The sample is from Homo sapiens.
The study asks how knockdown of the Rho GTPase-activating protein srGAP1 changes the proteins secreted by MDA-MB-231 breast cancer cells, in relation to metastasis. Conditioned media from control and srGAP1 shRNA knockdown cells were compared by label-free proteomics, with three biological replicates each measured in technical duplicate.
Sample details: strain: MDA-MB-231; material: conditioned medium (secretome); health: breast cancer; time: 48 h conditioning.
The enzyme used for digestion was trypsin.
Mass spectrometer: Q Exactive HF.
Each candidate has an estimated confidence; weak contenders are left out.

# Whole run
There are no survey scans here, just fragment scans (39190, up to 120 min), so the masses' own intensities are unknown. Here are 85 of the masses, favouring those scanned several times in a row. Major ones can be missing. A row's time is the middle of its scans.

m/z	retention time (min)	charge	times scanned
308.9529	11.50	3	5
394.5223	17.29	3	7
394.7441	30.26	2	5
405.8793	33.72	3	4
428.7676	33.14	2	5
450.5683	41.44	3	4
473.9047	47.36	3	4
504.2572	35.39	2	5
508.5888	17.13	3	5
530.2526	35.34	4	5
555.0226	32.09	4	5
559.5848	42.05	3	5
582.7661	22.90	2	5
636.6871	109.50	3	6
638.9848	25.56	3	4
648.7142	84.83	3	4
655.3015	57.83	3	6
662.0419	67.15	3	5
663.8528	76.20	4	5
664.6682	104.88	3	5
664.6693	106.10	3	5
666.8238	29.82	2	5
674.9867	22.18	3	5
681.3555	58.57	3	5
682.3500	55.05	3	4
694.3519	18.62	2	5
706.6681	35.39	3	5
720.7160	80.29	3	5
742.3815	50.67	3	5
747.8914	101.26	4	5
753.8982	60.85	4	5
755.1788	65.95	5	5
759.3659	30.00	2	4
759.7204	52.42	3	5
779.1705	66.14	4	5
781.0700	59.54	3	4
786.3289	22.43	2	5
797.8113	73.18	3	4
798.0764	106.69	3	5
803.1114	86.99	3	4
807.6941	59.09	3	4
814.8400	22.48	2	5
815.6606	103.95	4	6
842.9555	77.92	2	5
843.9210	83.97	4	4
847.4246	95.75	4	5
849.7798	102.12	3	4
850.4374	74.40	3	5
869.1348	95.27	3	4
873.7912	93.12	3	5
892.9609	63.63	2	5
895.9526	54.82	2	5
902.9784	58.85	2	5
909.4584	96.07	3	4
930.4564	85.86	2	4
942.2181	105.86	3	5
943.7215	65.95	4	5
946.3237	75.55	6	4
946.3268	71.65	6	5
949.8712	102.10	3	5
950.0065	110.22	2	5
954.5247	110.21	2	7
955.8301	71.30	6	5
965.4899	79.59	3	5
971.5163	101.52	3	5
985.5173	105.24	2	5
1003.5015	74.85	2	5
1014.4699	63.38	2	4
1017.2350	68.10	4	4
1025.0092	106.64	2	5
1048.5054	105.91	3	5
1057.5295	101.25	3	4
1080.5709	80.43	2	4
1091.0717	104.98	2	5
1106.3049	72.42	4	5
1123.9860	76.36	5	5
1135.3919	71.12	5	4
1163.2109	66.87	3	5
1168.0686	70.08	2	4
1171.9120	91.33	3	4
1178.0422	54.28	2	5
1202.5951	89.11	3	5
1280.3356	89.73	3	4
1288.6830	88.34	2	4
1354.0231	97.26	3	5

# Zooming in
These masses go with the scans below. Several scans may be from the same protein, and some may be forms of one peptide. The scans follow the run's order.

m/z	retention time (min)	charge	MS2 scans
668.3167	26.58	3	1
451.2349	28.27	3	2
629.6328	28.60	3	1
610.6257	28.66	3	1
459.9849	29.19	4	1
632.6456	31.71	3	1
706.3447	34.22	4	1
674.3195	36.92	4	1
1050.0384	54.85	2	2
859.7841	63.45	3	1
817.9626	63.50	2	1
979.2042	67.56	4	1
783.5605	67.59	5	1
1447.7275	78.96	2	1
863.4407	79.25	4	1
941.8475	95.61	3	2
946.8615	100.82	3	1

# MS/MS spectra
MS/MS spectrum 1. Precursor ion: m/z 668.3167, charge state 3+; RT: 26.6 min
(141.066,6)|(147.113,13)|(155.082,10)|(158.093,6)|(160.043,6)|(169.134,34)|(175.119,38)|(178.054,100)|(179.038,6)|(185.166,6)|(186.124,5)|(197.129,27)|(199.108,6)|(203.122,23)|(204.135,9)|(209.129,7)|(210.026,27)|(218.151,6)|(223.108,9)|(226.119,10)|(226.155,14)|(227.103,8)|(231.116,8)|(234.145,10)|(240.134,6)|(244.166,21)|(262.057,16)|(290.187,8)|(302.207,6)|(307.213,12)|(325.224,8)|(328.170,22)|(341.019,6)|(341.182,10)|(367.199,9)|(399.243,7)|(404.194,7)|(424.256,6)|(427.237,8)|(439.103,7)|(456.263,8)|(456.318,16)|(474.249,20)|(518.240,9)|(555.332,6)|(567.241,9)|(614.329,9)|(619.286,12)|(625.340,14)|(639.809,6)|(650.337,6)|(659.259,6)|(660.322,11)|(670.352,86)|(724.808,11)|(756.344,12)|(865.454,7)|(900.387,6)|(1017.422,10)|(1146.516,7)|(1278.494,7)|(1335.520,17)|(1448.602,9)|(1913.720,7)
Explained peaks: 328.17 internal PVM; 244.17 y2; 1335.52 y11; 226.16 b2; 147.11 y1; 619.29 y5; 756.34 y6; 307.21 b3-H2O; 724.81 y12++; 1017.42 y8; 518.24 y4; 1448.60 y12; 427.24 internal PVMV; 325.22 b3; 456.26 b4; 209.13 b2-NH3; 404.19 y3; 1278.49 y10; 659.26 y11-H2O++; 555.33 b5
First choice: KPVMVIGTC[Carbamidomethyl]TC[Carbamidomethyl]HTNC[Carbamidomethyl]PK [high, 99%]

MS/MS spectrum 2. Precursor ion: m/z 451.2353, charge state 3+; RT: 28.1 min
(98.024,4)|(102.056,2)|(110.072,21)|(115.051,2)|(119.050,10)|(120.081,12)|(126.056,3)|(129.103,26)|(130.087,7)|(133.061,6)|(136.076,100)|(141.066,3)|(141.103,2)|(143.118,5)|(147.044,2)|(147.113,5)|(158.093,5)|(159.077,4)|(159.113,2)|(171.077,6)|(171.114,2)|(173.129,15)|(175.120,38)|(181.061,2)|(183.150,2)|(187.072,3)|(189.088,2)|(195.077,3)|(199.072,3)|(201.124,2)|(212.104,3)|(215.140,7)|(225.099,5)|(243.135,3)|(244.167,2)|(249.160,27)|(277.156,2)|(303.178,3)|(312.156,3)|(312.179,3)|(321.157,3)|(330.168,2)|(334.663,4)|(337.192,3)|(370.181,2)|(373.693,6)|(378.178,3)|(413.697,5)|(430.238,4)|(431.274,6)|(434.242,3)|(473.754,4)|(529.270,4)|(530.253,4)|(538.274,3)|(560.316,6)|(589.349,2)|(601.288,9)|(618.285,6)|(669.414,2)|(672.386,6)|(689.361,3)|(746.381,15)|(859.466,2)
Explained peaks: 136.08 Imm-Y; 249.16 a2; 129.10 y1-H2O; 173.13 internal SL-CO; 746.38 y6; 215.14 internal LE-CO; 130.09 y1-NH3; 560.32 y4; 431.27 y3; 373.69 y6++; 143.12 internal LG-CO; 147.11 y1; 529.27 y9-H2O++; 430.24 y7++; 159.08 internal GE-CO; 473.75 y8++; 243.14 internal LE; 689.36 y5; 312.16 internal LES-H2O; 538.27 y9++; 187.07 internal GE; 277.16 b2; 859.47 y7; 102.06 Imm-E; 201.12 internal SL; 330.17 internal LES; 171.11 internal LG
First choice: YLESLGEEQRK [high, 99%]

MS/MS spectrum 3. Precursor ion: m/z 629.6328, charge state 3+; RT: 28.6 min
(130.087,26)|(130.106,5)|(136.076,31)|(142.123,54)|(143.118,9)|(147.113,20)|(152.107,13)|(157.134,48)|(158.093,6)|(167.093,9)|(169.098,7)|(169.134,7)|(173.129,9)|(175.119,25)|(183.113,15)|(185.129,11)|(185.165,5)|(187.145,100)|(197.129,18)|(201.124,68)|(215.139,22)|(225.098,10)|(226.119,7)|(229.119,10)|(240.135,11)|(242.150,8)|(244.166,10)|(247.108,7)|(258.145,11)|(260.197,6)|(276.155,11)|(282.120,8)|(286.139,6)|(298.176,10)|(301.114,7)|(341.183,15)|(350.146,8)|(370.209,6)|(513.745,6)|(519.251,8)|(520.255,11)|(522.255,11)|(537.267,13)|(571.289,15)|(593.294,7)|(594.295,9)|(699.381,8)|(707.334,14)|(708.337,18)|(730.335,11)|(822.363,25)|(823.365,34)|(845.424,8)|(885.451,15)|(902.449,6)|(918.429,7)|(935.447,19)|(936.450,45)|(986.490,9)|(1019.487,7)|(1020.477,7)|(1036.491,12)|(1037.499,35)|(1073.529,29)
Explained peaks: 201.12 a2; 136.08 Imm-Y; 175.12 y1; 520.26 y7++; 730.34 y11++; 229.12 b2; 902.45 y6; 158.09 y1-NH3
First choice: DLAQYDAAHH[Carbamidomethyl]EEFKR [very low, 15%] / DLAQYDAAH[Carbamidomethyl]HEEFKR [very low, 10%]

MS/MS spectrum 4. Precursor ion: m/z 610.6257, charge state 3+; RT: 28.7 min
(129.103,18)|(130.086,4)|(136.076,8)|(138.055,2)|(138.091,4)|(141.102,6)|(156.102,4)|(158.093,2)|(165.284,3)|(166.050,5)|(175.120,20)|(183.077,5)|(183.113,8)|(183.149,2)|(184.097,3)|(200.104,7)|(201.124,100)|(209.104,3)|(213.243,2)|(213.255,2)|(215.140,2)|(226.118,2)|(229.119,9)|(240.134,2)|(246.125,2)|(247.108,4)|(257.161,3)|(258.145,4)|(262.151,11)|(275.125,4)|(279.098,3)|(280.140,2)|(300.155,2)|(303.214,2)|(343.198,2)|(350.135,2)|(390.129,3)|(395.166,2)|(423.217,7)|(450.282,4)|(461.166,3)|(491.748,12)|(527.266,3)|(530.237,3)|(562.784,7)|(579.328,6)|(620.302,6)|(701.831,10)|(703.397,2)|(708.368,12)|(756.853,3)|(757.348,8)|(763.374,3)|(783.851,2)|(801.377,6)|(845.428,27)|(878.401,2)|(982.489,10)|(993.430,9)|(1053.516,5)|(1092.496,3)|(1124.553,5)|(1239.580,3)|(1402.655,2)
Explained peaks: 201.12 a2; 845.43 y6; 175.12 y1; 491.75 y7++; 708.37 y5; 982.49 y7; 701.83 y11++; 229.12 b2; 136.08 Imm-Y; 757.35 y12-NH3++; 562.78 y9++; 423.22 y6++; 200.10 internal AQ; 801.38 y13++; 579.33 y4; 620.30 y10++; 1053.52 y8; 1124.55 y9; 450.28 y3; 275.13 internal HH; 279.10 internal YD; 1239.58 y10; 756.85 y12-H2O++; 527.27 y8++; 209.10 internal AH; 280.14 internal AAH; 158.09 y1-NH3; 1402.66 y11; 300.16 b3; 350.14 internal YDA; 303.21 y2; 395.17 internal DAAH
First choice: DLAQYDAAHHEEFKR [high, 99%]

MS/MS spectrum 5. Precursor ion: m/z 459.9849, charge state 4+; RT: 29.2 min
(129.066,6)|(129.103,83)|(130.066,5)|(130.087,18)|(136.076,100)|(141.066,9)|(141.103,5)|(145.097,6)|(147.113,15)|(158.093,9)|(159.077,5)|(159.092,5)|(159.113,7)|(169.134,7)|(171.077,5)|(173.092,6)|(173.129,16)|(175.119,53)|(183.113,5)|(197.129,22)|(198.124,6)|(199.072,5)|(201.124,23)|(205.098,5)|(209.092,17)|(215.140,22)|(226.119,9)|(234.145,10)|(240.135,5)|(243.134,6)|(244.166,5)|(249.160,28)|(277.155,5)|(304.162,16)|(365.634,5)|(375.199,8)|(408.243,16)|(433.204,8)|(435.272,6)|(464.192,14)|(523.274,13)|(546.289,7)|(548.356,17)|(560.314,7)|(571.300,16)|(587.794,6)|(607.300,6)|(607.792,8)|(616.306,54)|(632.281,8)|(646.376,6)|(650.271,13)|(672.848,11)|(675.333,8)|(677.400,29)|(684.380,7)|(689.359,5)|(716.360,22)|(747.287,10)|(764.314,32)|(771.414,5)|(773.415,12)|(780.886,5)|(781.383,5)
Compared with scan 2, this peptide measures about 485.23 Da heavier. The peaks in common include scan 2's b2. Moved by the same mass, divided by the ion's charge: scan 2's y6++ to 616.31 (y10++ here), y7++ to 672.85 (y11++ here), y8++ to 716.36 (y12++ here), y9++ to 780.89 (y13++ here).
Explained peaks: 136.08 Imm-Y; 616.31 y10++; 175.12 y1; 249.16 a2; 716.36 y12++; 304.16 y2; 523.27 y8++; 672.85 y11++; 158.09 y1-NH3; 607.79 y10-NH3++; 375.20 y3; 587.79 y9++; 607.30 y10-H2O++; 781.38 y13++ iso1; 771.41 y6-NH3; 277.16 b2; 780.89 y13++
First choice: YLESLGEEQRKEAER [high, 99%]

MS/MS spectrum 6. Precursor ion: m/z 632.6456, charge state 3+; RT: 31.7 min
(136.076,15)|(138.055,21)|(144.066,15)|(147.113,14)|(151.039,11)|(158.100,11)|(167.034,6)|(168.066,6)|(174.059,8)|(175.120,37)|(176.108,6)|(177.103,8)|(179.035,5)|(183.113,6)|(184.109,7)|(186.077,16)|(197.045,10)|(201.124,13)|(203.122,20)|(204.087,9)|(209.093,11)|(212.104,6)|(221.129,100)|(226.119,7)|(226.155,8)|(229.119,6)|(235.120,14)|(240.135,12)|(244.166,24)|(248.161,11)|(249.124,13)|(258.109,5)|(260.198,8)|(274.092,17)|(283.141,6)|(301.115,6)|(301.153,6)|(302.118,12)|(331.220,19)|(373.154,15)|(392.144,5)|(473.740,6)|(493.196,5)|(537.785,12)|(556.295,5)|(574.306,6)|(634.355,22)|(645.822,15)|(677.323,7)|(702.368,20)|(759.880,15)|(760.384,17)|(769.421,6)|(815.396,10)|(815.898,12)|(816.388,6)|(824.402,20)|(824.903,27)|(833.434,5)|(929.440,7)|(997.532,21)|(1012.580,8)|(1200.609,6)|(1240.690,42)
Explained peaks: 221.13 a2; 175.12 y1; 824.90 y14++ iso1; 702.37 y12++; 824.40 y14++; 331.22 y2; 760.38 y13++ iso1; 645.82 y11++; 759.88 y13++; 249.12 b2; 815.90 y14-H2O++ iso1; 537.79 y9++; 815.40 y14-H2O++; 929.44 y8-NH3; 473.74 y8++; 574.31 y4; 556.30 y4-H2O; 493.20 b4; 392.14 internal FED
First choice: TFEDISEKGSLDQDRR [high, 99%]

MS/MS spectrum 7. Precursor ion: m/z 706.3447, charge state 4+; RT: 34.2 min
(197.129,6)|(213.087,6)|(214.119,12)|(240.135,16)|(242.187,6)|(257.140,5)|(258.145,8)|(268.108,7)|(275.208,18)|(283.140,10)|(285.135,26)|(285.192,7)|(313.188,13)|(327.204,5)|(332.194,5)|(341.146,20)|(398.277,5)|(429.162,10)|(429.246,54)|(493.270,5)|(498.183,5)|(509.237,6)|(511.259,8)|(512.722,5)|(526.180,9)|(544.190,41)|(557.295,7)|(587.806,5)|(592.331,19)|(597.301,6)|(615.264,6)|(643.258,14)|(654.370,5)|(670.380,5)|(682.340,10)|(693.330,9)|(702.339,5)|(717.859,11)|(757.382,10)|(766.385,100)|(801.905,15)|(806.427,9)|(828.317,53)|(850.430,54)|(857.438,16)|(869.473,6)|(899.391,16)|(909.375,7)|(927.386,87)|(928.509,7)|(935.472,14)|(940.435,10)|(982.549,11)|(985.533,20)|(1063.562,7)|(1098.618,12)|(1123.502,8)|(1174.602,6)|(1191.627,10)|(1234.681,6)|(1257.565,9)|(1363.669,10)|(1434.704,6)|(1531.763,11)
Explained peaks: 766.39 y14++; 927.39 b8; 850.43 y16++; 828.32 b7; 544.19 internal PDTDD; 285.14 b2; 341.15 internal PAGD; 592.33 y5; 275.21 y2; 899.39 a8; 240.14 internal APA; 801.91 y15++; 643.26 internal PDTDDV; 935.47 y8; 717.86 y13++; 1531.76 y14; 682.34 y12++; 757.38 y14-H2O++; 1363.67 y12; 1191.63 y10; 429.16 internal PDTD; 806.43 y7; 258.15 internal KE; 511.26 y14+++; 1123.50 b10; 909.38 b8-H2O; 1063.56 y9; 1174.60 y10-NH3; 597.30 internal PAGDQK; 213.09 internal PD; 1434.70 y13; 197.13 internal VP; 509.24 internal PAPAGD; 512.72 b9++; 257.14 a2; 587.81 y10-NH3++
First choice: FHPDTDDVPVPAPAGDQKEVDTSEKK [high, 99%]

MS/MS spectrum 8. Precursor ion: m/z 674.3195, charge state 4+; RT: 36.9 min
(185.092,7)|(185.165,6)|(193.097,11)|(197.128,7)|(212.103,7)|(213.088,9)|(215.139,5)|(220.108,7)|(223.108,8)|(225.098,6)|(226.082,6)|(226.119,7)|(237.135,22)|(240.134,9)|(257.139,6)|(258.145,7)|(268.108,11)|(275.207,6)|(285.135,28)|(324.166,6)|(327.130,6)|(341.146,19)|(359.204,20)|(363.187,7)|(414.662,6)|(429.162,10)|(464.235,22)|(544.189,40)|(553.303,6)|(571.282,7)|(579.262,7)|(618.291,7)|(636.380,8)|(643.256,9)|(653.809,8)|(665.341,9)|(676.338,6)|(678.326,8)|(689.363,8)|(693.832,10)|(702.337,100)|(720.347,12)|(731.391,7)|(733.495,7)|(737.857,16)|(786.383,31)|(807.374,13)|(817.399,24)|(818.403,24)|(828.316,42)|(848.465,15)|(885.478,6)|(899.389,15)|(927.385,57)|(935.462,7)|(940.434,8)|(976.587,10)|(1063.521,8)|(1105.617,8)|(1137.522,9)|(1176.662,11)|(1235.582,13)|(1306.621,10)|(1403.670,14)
Against scan 7, the neutral mass is about 128.10 Da lighter. Shared peaks include that scan's b2, b7 and b8. Moved by the same mass: that scan's y5 to 464.24 (y4 here), y7 to 678.33 (y6 here), y8 to 807.37 (y7 here), y9 to 935.46 (y8 here), y10 to 1063.52 (y9 here).
Explained peaks: 702.34 y13++; 927.39 b8; 828.32 b7; 544.19 internal PDTDD; 786.38 y15++; 285.14 b2; 464.24 y4; 341.15 internal PAGD; 737.86 y14++; 899.39 a8; 1403.67 y13; 807.37 y7; 1235.58 y11; 1306.62 y12; 429.16 internal PDTD; 643.26 internal PDTDDV; 240.13 internal APA; 213.09 internal PD; 653.81 y12++; 1063.52 y9; 678.33 y6; 618.29 y11++; 197.13 internal VP; 258.15 y2-H2O; 579.26 y5; 185.09 internal PD-CO; 363.19 y3; 935.46 y8; 226.12 internal PAG; 414.66 b7++; 257.14 a2
First choice: FHPDTDDVPVPAPAGDQKEVDTSEK [high, 99%]

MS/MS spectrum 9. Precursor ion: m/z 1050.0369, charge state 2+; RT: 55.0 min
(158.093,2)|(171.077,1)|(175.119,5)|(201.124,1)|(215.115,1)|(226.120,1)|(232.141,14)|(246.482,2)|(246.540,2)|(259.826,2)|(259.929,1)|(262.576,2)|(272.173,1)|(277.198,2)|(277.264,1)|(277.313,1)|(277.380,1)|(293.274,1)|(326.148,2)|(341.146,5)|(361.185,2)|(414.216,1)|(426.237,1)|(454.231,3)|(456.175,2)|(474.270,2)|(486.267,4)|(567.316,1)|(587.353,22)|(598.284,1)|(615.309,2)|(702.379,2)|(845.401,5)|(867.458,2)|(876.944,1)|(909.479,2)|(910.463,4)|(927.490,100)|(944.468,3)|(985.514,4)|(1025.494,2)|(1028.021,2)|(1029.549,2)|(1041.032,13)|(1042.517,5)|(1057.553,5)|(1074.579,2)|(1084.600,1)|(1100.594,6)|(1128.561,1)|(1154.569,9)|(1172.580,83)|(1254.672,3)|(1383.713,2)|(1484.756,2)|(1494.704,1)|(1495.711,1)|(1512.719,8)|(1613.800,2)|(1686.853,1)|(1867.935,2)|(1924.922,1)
Explained peaks: 927.49 y8; 1172.58 b10; 587.35 y5; 232.14 y2; 1041.03 precursor-H2O++; 1154.57 b10-H2O; 1512.72 b13; 845.40 b7; 175.12 y1; 1042.52 y9; 1057.55 b9; 341.15 internal DPQ; 985.51 y17++; 910.46 y8-NH3; 486.27 b4; 944.47 b8; 1254.67 y11; 454.23 internal IDPQ; 158.09 y1-NH3; 702.38 y6; 456.18 internal DPQD; 1613.80 y14; 909.48 y8-H2O; 1484.76 y13; 361.19 y3; 1383.71 y12; 1867.94 b16; 474.27 y4; 615.31 b5; 1025.49 y9-NH3; 226.12 internal PQ; 215.12 y2-NH3; 1495.71 b13-H2O iso1; 567.32 internal PQDLL; 598.28 b5-NH3; 876.94 y15-NH3++; 201.12 internal SI; 1494.70 b13-H2O
First choice: ESIRETEVIDPQDLLEGR [high, 99%]

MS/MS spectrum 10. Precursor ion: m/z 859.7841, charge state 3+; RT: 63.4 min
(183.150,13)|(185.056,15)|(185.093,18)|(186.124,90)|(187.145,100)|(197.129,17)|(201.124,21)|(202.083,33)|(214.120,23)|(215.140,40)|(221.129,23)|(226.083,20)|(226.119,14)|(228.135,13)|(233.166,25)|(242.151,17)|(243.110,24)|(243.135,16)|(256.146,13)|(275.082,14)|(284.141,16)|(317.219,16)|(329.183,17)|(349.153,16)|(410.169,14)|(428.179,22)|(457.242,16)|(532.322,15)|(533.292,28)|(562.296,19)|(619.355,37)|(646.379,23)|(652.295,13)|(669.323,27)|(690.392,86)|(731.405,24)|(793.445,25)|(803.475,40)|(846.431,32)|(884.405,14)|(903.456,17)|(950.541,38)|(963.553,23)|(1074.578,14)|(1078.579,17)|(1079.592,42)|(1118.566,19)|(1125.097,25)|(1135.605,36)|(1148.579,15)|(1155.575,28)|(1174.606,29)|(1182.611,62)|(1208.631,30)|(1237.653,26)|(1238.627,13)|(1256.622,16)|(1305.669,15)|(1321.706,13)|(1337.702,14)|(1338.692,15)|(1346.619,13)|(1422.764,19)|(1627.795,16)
Explained peaks: 186.12 a2; 690.39 y6; 1182.61 y20++; 1079.59 y9; 803.48 y7; 950.54 y8; 619.36 y5; 1208.63 y10; 1155.58 b10; 1125.10 y19++; 214.12 b2; 1422.76 y12; 1256.62 b11; 1627.80 b14; 532.32 y4; 1074.58 y18++; 1238.63 b11-H2O; 1321.71 y11
First choice: NVDTNQDRLVTLEEFLASTQRK [high, 99%]

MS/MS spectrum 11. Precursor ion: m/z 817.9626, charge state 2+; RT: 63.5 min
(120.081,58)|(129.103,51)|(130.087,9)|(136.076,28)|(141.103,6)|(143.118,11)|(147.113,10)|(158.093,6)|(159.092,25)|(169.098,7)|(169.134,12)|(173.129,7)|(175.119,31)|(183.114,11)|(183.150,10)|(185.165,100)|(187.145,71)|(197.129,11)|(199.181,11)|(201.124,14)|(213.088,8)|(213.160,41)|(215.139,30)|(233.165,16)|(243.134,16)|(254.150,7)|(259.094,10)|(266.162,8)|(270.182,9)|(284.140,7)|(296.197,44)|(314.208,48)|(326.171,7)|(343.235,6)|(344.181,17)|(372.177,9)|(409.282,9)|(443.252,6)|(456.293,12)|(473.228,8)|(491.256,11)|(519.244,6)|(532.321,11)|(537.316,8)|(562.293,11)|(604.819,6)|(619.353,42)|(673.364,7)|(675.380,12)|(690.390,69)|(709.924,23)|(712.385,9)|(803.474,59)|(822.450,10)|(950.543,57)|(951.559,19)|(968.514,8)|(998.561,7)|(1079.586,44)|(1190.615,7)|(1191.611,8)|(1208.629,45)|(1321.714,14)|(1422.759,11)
Compared with scan 10, this peptide measures about 942.42 Da lighter. Recurring here: that scan's y5, y6, y7, y8, y9, y10, y11 and y12. Shifted by that mass: scan 10's b10 to 213.16 (b2 here), b11 to 314.21 (b3 here).
Explained peaks: 185.17 a2; 187.15 internal TL-CO; 690.39 y6; 803.47 y7; 120.08 Imm-F; 950.54 y8; 129.10 y1-H2O; 314.21 b3; 1208.63 y10; 1079.59 y9; 296.20 b3-H2O; 619.35 y5; 213.16 b2; 215.14 internal TL; 344.18 internal TLE; 243.13 internal LE; 1321.71 y11; 201.12 internal VT; 532.32 y4; 197.13 internal TL-H2O; 183.11 internal VT-H2O; 1422.76 y12; 147.11 y1; 259.09 internal EE; 130.09 y1-NH3; 372.18 internal LEE; 409.28 b4-H2O; 1191.61 y10-NH3; 473.23 internal TLEE; 173.13 internal VT-CO; 998.56 b9-H2O; 673.36 y6-NH3; 1190.62 y10-H2O; 326.17 internal TLE-H2O; 519.24 internal LEEF; 604.82 y10++; 443.25 internal VTLE
First choice: LVTLEEFLASTQRK [high, 99%]

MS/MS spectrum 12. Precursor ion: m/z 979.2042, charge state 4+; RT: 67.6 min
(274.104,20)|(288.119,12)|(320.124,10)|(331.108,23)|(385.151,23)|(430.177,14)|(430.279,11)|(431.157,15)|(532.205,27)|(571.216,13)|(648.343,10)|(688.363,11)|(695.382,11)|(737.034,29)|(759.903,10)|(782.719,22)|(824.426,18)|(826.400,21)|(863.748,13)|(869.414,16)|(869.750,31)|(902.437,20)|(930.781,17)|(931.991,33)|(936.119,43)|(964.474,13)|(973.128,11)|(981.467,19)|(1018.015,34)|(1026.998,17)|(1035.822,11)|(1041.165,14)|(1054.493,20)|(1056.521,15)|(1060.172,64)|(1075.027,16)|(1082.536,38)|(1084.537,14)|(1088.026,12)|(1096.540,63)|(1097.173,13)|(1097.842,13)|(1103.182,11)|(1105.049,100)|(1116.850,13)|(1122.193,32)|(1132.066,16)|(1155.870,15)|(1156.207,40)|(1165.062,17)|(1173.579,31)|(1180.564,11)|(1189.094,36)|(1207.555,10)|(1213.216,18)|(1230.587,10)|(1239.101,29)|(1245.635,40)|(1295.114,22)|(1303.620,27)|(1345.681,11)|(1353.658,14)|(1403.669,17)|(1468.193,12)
Explained peaks: 1105.05 y18++; 1060.17 y26+++; 1096.54 y18-NH3++; 936.12 y23+++; 1156.21 y29+++ iso1; 1122.19 y28+++; 869.75 y21+++ iso1; 1173.58 y19++; 737.03 y18+++; 1239.10 y20++; 532.21 b5-H2O; 1303.62 y21++; 1295.11 y21-NH3++; 782.72 y19+++; 826.40 y20+++; 274.10 internal GDT; 902.44 y22+++; 824.43 y13++; 1213.22 y31+++; 1165.06 y19-NH3++; 1403.67 y23++; 869.41 y21+++; 431.16 b4-H2O; 1155.87 y29+++; 1056.52 y17++; 1041.17 y25+++; 964.47 y8; 1468.19 y24++; 288.12 internal TGE; 430.28 y4; 695.38 y11++; 688.36 y6; 1103.18 y27+++; 759.90 y12++; 320.12 internal FGD; 1230.59 y20-NH3++
First choice: EFGDTGEGWETVEMHPAYTEEELRRFEEELAAR [high, 99%]

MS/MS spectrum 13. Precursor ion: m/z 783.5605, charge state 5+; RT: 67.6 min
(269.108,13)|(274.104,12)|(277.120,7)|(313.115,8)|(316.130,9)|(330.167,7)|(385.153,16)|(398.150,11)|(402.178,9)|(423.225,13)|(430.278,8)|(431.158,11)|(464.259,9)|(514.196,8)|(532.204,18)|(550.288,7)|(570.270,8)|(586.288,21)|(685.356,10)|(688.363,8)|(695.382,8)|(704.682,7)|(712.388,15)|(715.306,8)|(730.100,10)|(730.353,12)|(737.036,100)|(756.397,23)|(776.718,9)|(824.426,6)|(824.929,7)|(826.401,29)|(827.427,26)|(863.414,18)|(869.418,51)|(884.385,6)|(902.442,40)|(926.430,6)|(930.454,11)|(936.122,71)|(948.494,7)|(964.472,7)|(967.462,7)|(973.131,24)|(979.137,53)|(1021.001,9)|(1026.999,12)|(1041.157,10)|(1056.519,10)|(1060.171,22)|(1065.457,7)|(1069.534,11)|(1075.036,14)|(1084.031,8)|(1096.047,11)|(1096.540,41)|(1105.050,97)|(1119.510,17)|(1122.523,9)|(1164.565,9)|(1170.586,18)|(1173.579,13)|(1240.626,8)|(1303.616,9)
The same neutral mass as scan 12, in a different charge state and at about the same time. Recurring here: that scan's y19++, y20+++, y21++, y21+++, y22+++, y23+++, y25+++ and y26+++.
Explained peaks: 737.04 y18+++; 1105.05 y18++; 936.12 y23+++; 979.14 y24+++; 869.42 y21+++; 1096.54 y18-NH3++; 902.44 y22+++; 826.40 y20+++; 1060.17 y26+++; 532.20 b5-H2O; 269.11 internal MH; 1173.58 y19++; 274.10 internal GDT; 398.15 internal EMH; 1096.05 y18-H2O++; 431.16 b4-H2O; 1041.16 y25+++; 1056.52 y17++; 1303.62 y21++; 316.13 b3-H2O; 1164.57 y19-H2O++; 1021.00 y16++; 430.28 y4; 688.36 y6; 695.38 y11++; 824.93 y13++ iso1; 330.17 internal ETV; 964.47 y8; 704.68 y17+++; 277.12 b2; 824.43 y13++
First choice: EFGDTGEGWETVEMHPAYTEEELRRFEEELAAR [high, 99%]

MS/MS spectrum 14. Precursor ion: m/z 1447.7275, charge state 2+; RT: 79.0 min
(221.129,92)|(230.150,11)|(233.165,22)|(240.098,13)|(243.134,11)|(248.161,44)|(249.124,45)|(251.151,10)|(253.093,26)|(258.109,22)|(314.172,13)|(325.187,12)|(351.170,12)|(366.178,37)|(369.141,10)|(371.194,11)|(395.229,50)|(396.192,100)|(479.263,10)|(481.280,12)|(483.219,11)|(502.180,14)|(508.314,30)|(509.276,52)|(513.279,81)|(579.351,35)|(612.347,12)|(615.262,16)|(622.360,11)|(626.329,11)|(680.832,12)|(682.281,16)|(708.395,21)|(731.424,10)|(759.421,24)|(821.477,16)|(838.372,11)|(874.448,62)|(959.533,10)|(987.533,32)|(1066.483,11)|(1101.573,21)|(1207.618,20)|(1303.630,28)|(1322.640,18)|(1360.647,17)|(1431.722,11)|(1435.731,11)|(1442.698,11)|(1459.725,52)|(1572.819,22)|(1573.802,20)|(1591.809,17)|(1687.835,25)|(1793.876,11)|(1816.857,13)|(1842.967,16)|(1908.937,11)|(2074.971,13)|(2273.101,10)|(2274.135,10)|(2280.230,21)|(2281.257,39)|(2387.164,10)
Explained peaks: 396.19 b3; 221.13 a2; 874.45 b7; 1459.73 b13; 509.28 b4; 395.23 y3; 249.12 b2; 248.16 y2; 366.18 internal LHD; 579.35 y5; 987.53 b8; 508.31 y4; 1303.63 b11; 253.09 internal HD; 1687.84 b15; 759.42 b6; 1572.82 b14; 258.11 internal EQ; 1101.57 b9; 708.40 y6; 1207.62 y10; 1573.80 y14-H2O; 1322.64 y11; 1591.81 y14; 1360.65 b12; 821.48 y7; 502.18 internal DEQE; 240.10 internal EQ-H2O; 314.17 internal LEA; 481.28 a4; 680.83 b12++; 1435.73 y12; 622.36 b5; 230.15 y2-H2O; 243.13 internal EL; 1793.88 y16; 371.19 internal QEL; 1431.72 a13; 1442.70 b13-NH3; 479.26 internal ILHD; 959.53 a8; 251.15 internal LH; 2273.10 y20; 2387.16 b21; 731.42 a6
First choice: TFFILHDINSDGVLDEQELEALFTK [high, 99%]

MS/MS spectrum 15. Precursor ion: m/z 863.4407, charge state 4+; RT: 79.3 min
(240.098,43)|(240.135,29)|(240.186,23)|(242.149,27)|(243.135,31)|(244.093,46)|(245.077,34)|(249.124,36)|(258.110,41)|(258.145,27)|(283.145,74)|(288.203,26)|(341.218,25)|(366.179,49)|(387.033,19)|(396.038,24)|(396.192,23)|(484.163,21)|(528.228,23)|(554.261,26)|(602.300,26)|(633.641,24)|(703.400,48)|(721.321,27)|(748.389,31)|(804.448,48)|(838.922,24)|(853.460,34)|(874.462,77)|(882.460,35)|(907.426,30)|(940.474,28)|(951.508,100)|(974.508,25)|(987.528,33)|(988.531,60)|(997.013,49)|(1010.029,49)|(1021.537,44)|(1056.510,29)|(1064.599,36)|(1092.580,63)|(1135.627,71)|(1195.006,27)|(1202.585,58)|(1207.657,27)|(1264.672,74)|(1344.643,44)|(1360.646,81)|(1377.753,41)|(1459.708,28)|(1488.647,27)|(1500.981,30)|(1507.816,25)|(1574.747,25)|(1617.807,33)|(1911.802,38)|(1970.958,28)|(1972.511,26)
Explained peaks: 951.51 y7; 1360.65 b12; 874.46 b7; 1264.67 y10; 1135.63 y9; 366.18 internal LHD; 804.45 y6; 703.40 y5; 1377.75 y11; 249.12 b2; 1064.60 y8; 882.46 y14++; 1617.81 y13-NH3; 987.53 b8; 1459.71 b13; 258.15 y2-H2O; 396.19 b3
First choice: TFFILHDINSDGVLDEQELEALFTK[Carbamidomethyl]ELEK [very low, 35%] / TFFILHDINSDGVLDEQELEALFTKE[Carbamidomethyl]LEK [very low, 35%]

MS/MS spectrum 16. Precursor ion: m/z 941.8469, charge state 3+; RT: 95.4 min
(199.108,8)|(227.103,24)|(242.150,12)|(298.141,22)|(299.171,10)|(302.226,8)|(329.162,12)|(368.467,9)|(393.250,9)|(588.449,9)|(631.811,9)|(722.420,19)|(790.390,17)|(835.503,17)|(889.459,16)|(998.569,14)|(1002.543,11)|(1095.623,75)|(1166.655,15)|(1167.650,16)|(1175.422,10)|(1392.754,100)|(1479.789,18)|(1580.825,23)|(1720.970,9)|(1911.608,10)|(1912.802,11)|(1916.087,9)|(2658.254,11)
Explained peaks: 1392.75 y12; 1095.62 y9; 227.10 internal PE; 1580.83 y14; 298.14 internal PEA; 722.42 y6; 1479.79 y13; 835.50 y7; 790.39 b8; 889.46 b9; 1167.65 y10 iso1; 1166.66 y10; 998.57 y8; 242.15 internal LQ; 329.16 b3; 1002.54 b10; 299.17 internal GGLA; 199.11 internal PE-CO
First choice: AAWYGGLAVLLQTSPEAPYIYALLSR [fairly high, 90%]

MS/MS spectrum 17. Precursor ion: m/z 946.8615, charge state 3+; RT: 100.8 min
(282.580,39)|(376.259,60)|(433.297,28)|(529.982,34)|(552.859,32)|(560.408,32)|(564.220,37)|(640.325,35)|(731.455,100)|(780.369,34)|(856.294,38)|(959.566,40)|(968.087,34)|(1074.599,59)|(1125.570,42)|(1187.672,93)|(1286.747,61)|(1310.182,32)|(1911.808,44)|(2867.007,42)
Explained peaks: 731.46 y6; 1187.67 y10; 1286.75 y11; 1074.60 y9; 1125.57 b11; 959.57 y8; 640.33 b6
First choice: SPINVESLLDGLNSLVLDLDFPALRK [fairly high, 90%]

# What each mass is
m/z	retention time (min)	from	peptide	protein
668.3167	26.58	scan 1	KPVMVIGTC[Carbamidomethyl]TC[Carbamidomethyl]HTNC[Carbamidomethyl]PK	CCN3
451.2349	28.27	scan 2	YLESLGEEQRK	NUCB1
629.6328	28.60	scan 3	DLAQYDAAHH[Carbamidomethyl]EEFKR (only a guess)	NUCB1, if the peptide is right
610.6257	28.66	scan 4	DLAQYDAAHHEEFKR	NUCB1
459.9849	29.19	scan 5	YLESLGEEQRKEAER	NUCB1
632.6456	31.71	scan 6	TFEDISEKGSLDQDRR	GSS
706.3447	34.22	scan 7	FHPDTDDVPVPAPAGDQKEVDTSEKK	NUCB1
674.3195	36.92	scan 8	FHPDTDDVPVPAPAGDQKEVDTSEK	NUCB1
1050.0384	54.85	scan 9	ESIRETEVIDPQDLLEGR	SDC4
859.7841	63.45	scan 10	NVDTNQDRLVTLEEFLASTQRK	NUCB1
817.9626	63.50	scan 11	LVTLEEFLASTQRK	NUCB1
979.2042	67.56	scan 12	EFGDTGEGWETVEMHPAYTEEELRRFEEELAAR	NUCB1
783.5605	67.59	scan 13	EFGDTGEGWETVEMHPAYTEEELRRFEEELAAR	NUCB1
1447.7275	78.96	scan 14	TFFILHDINSDGVLDEQELEALFTK	NUCB1
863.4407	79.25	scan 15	TFFILHDINSDGVLDEQELEALFTK[Carbamidomethyl]ELEK (only a guess)	NUCB1, if the peptide is right
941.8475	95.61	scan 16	AAWYGGLAVLLQTSPEAPYIYALLSR	DPP3
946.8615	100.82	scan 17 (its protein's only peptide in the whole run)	SPINVESLLDGLNSLVLDLDFPALRK	ROCK2 (rests on one peptide)

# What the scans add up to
- Scans 2, 4, 5, 7, 8, 10, 11, 12, 13 and 14: 9 peptides of Nucleobindin-1 (NUCB1, Q02818). These scans cover residues 164-178, 190-204, 247-271, 303-357 and 422-447 of its 461 residues. Scans 3 and 15 may belong here too.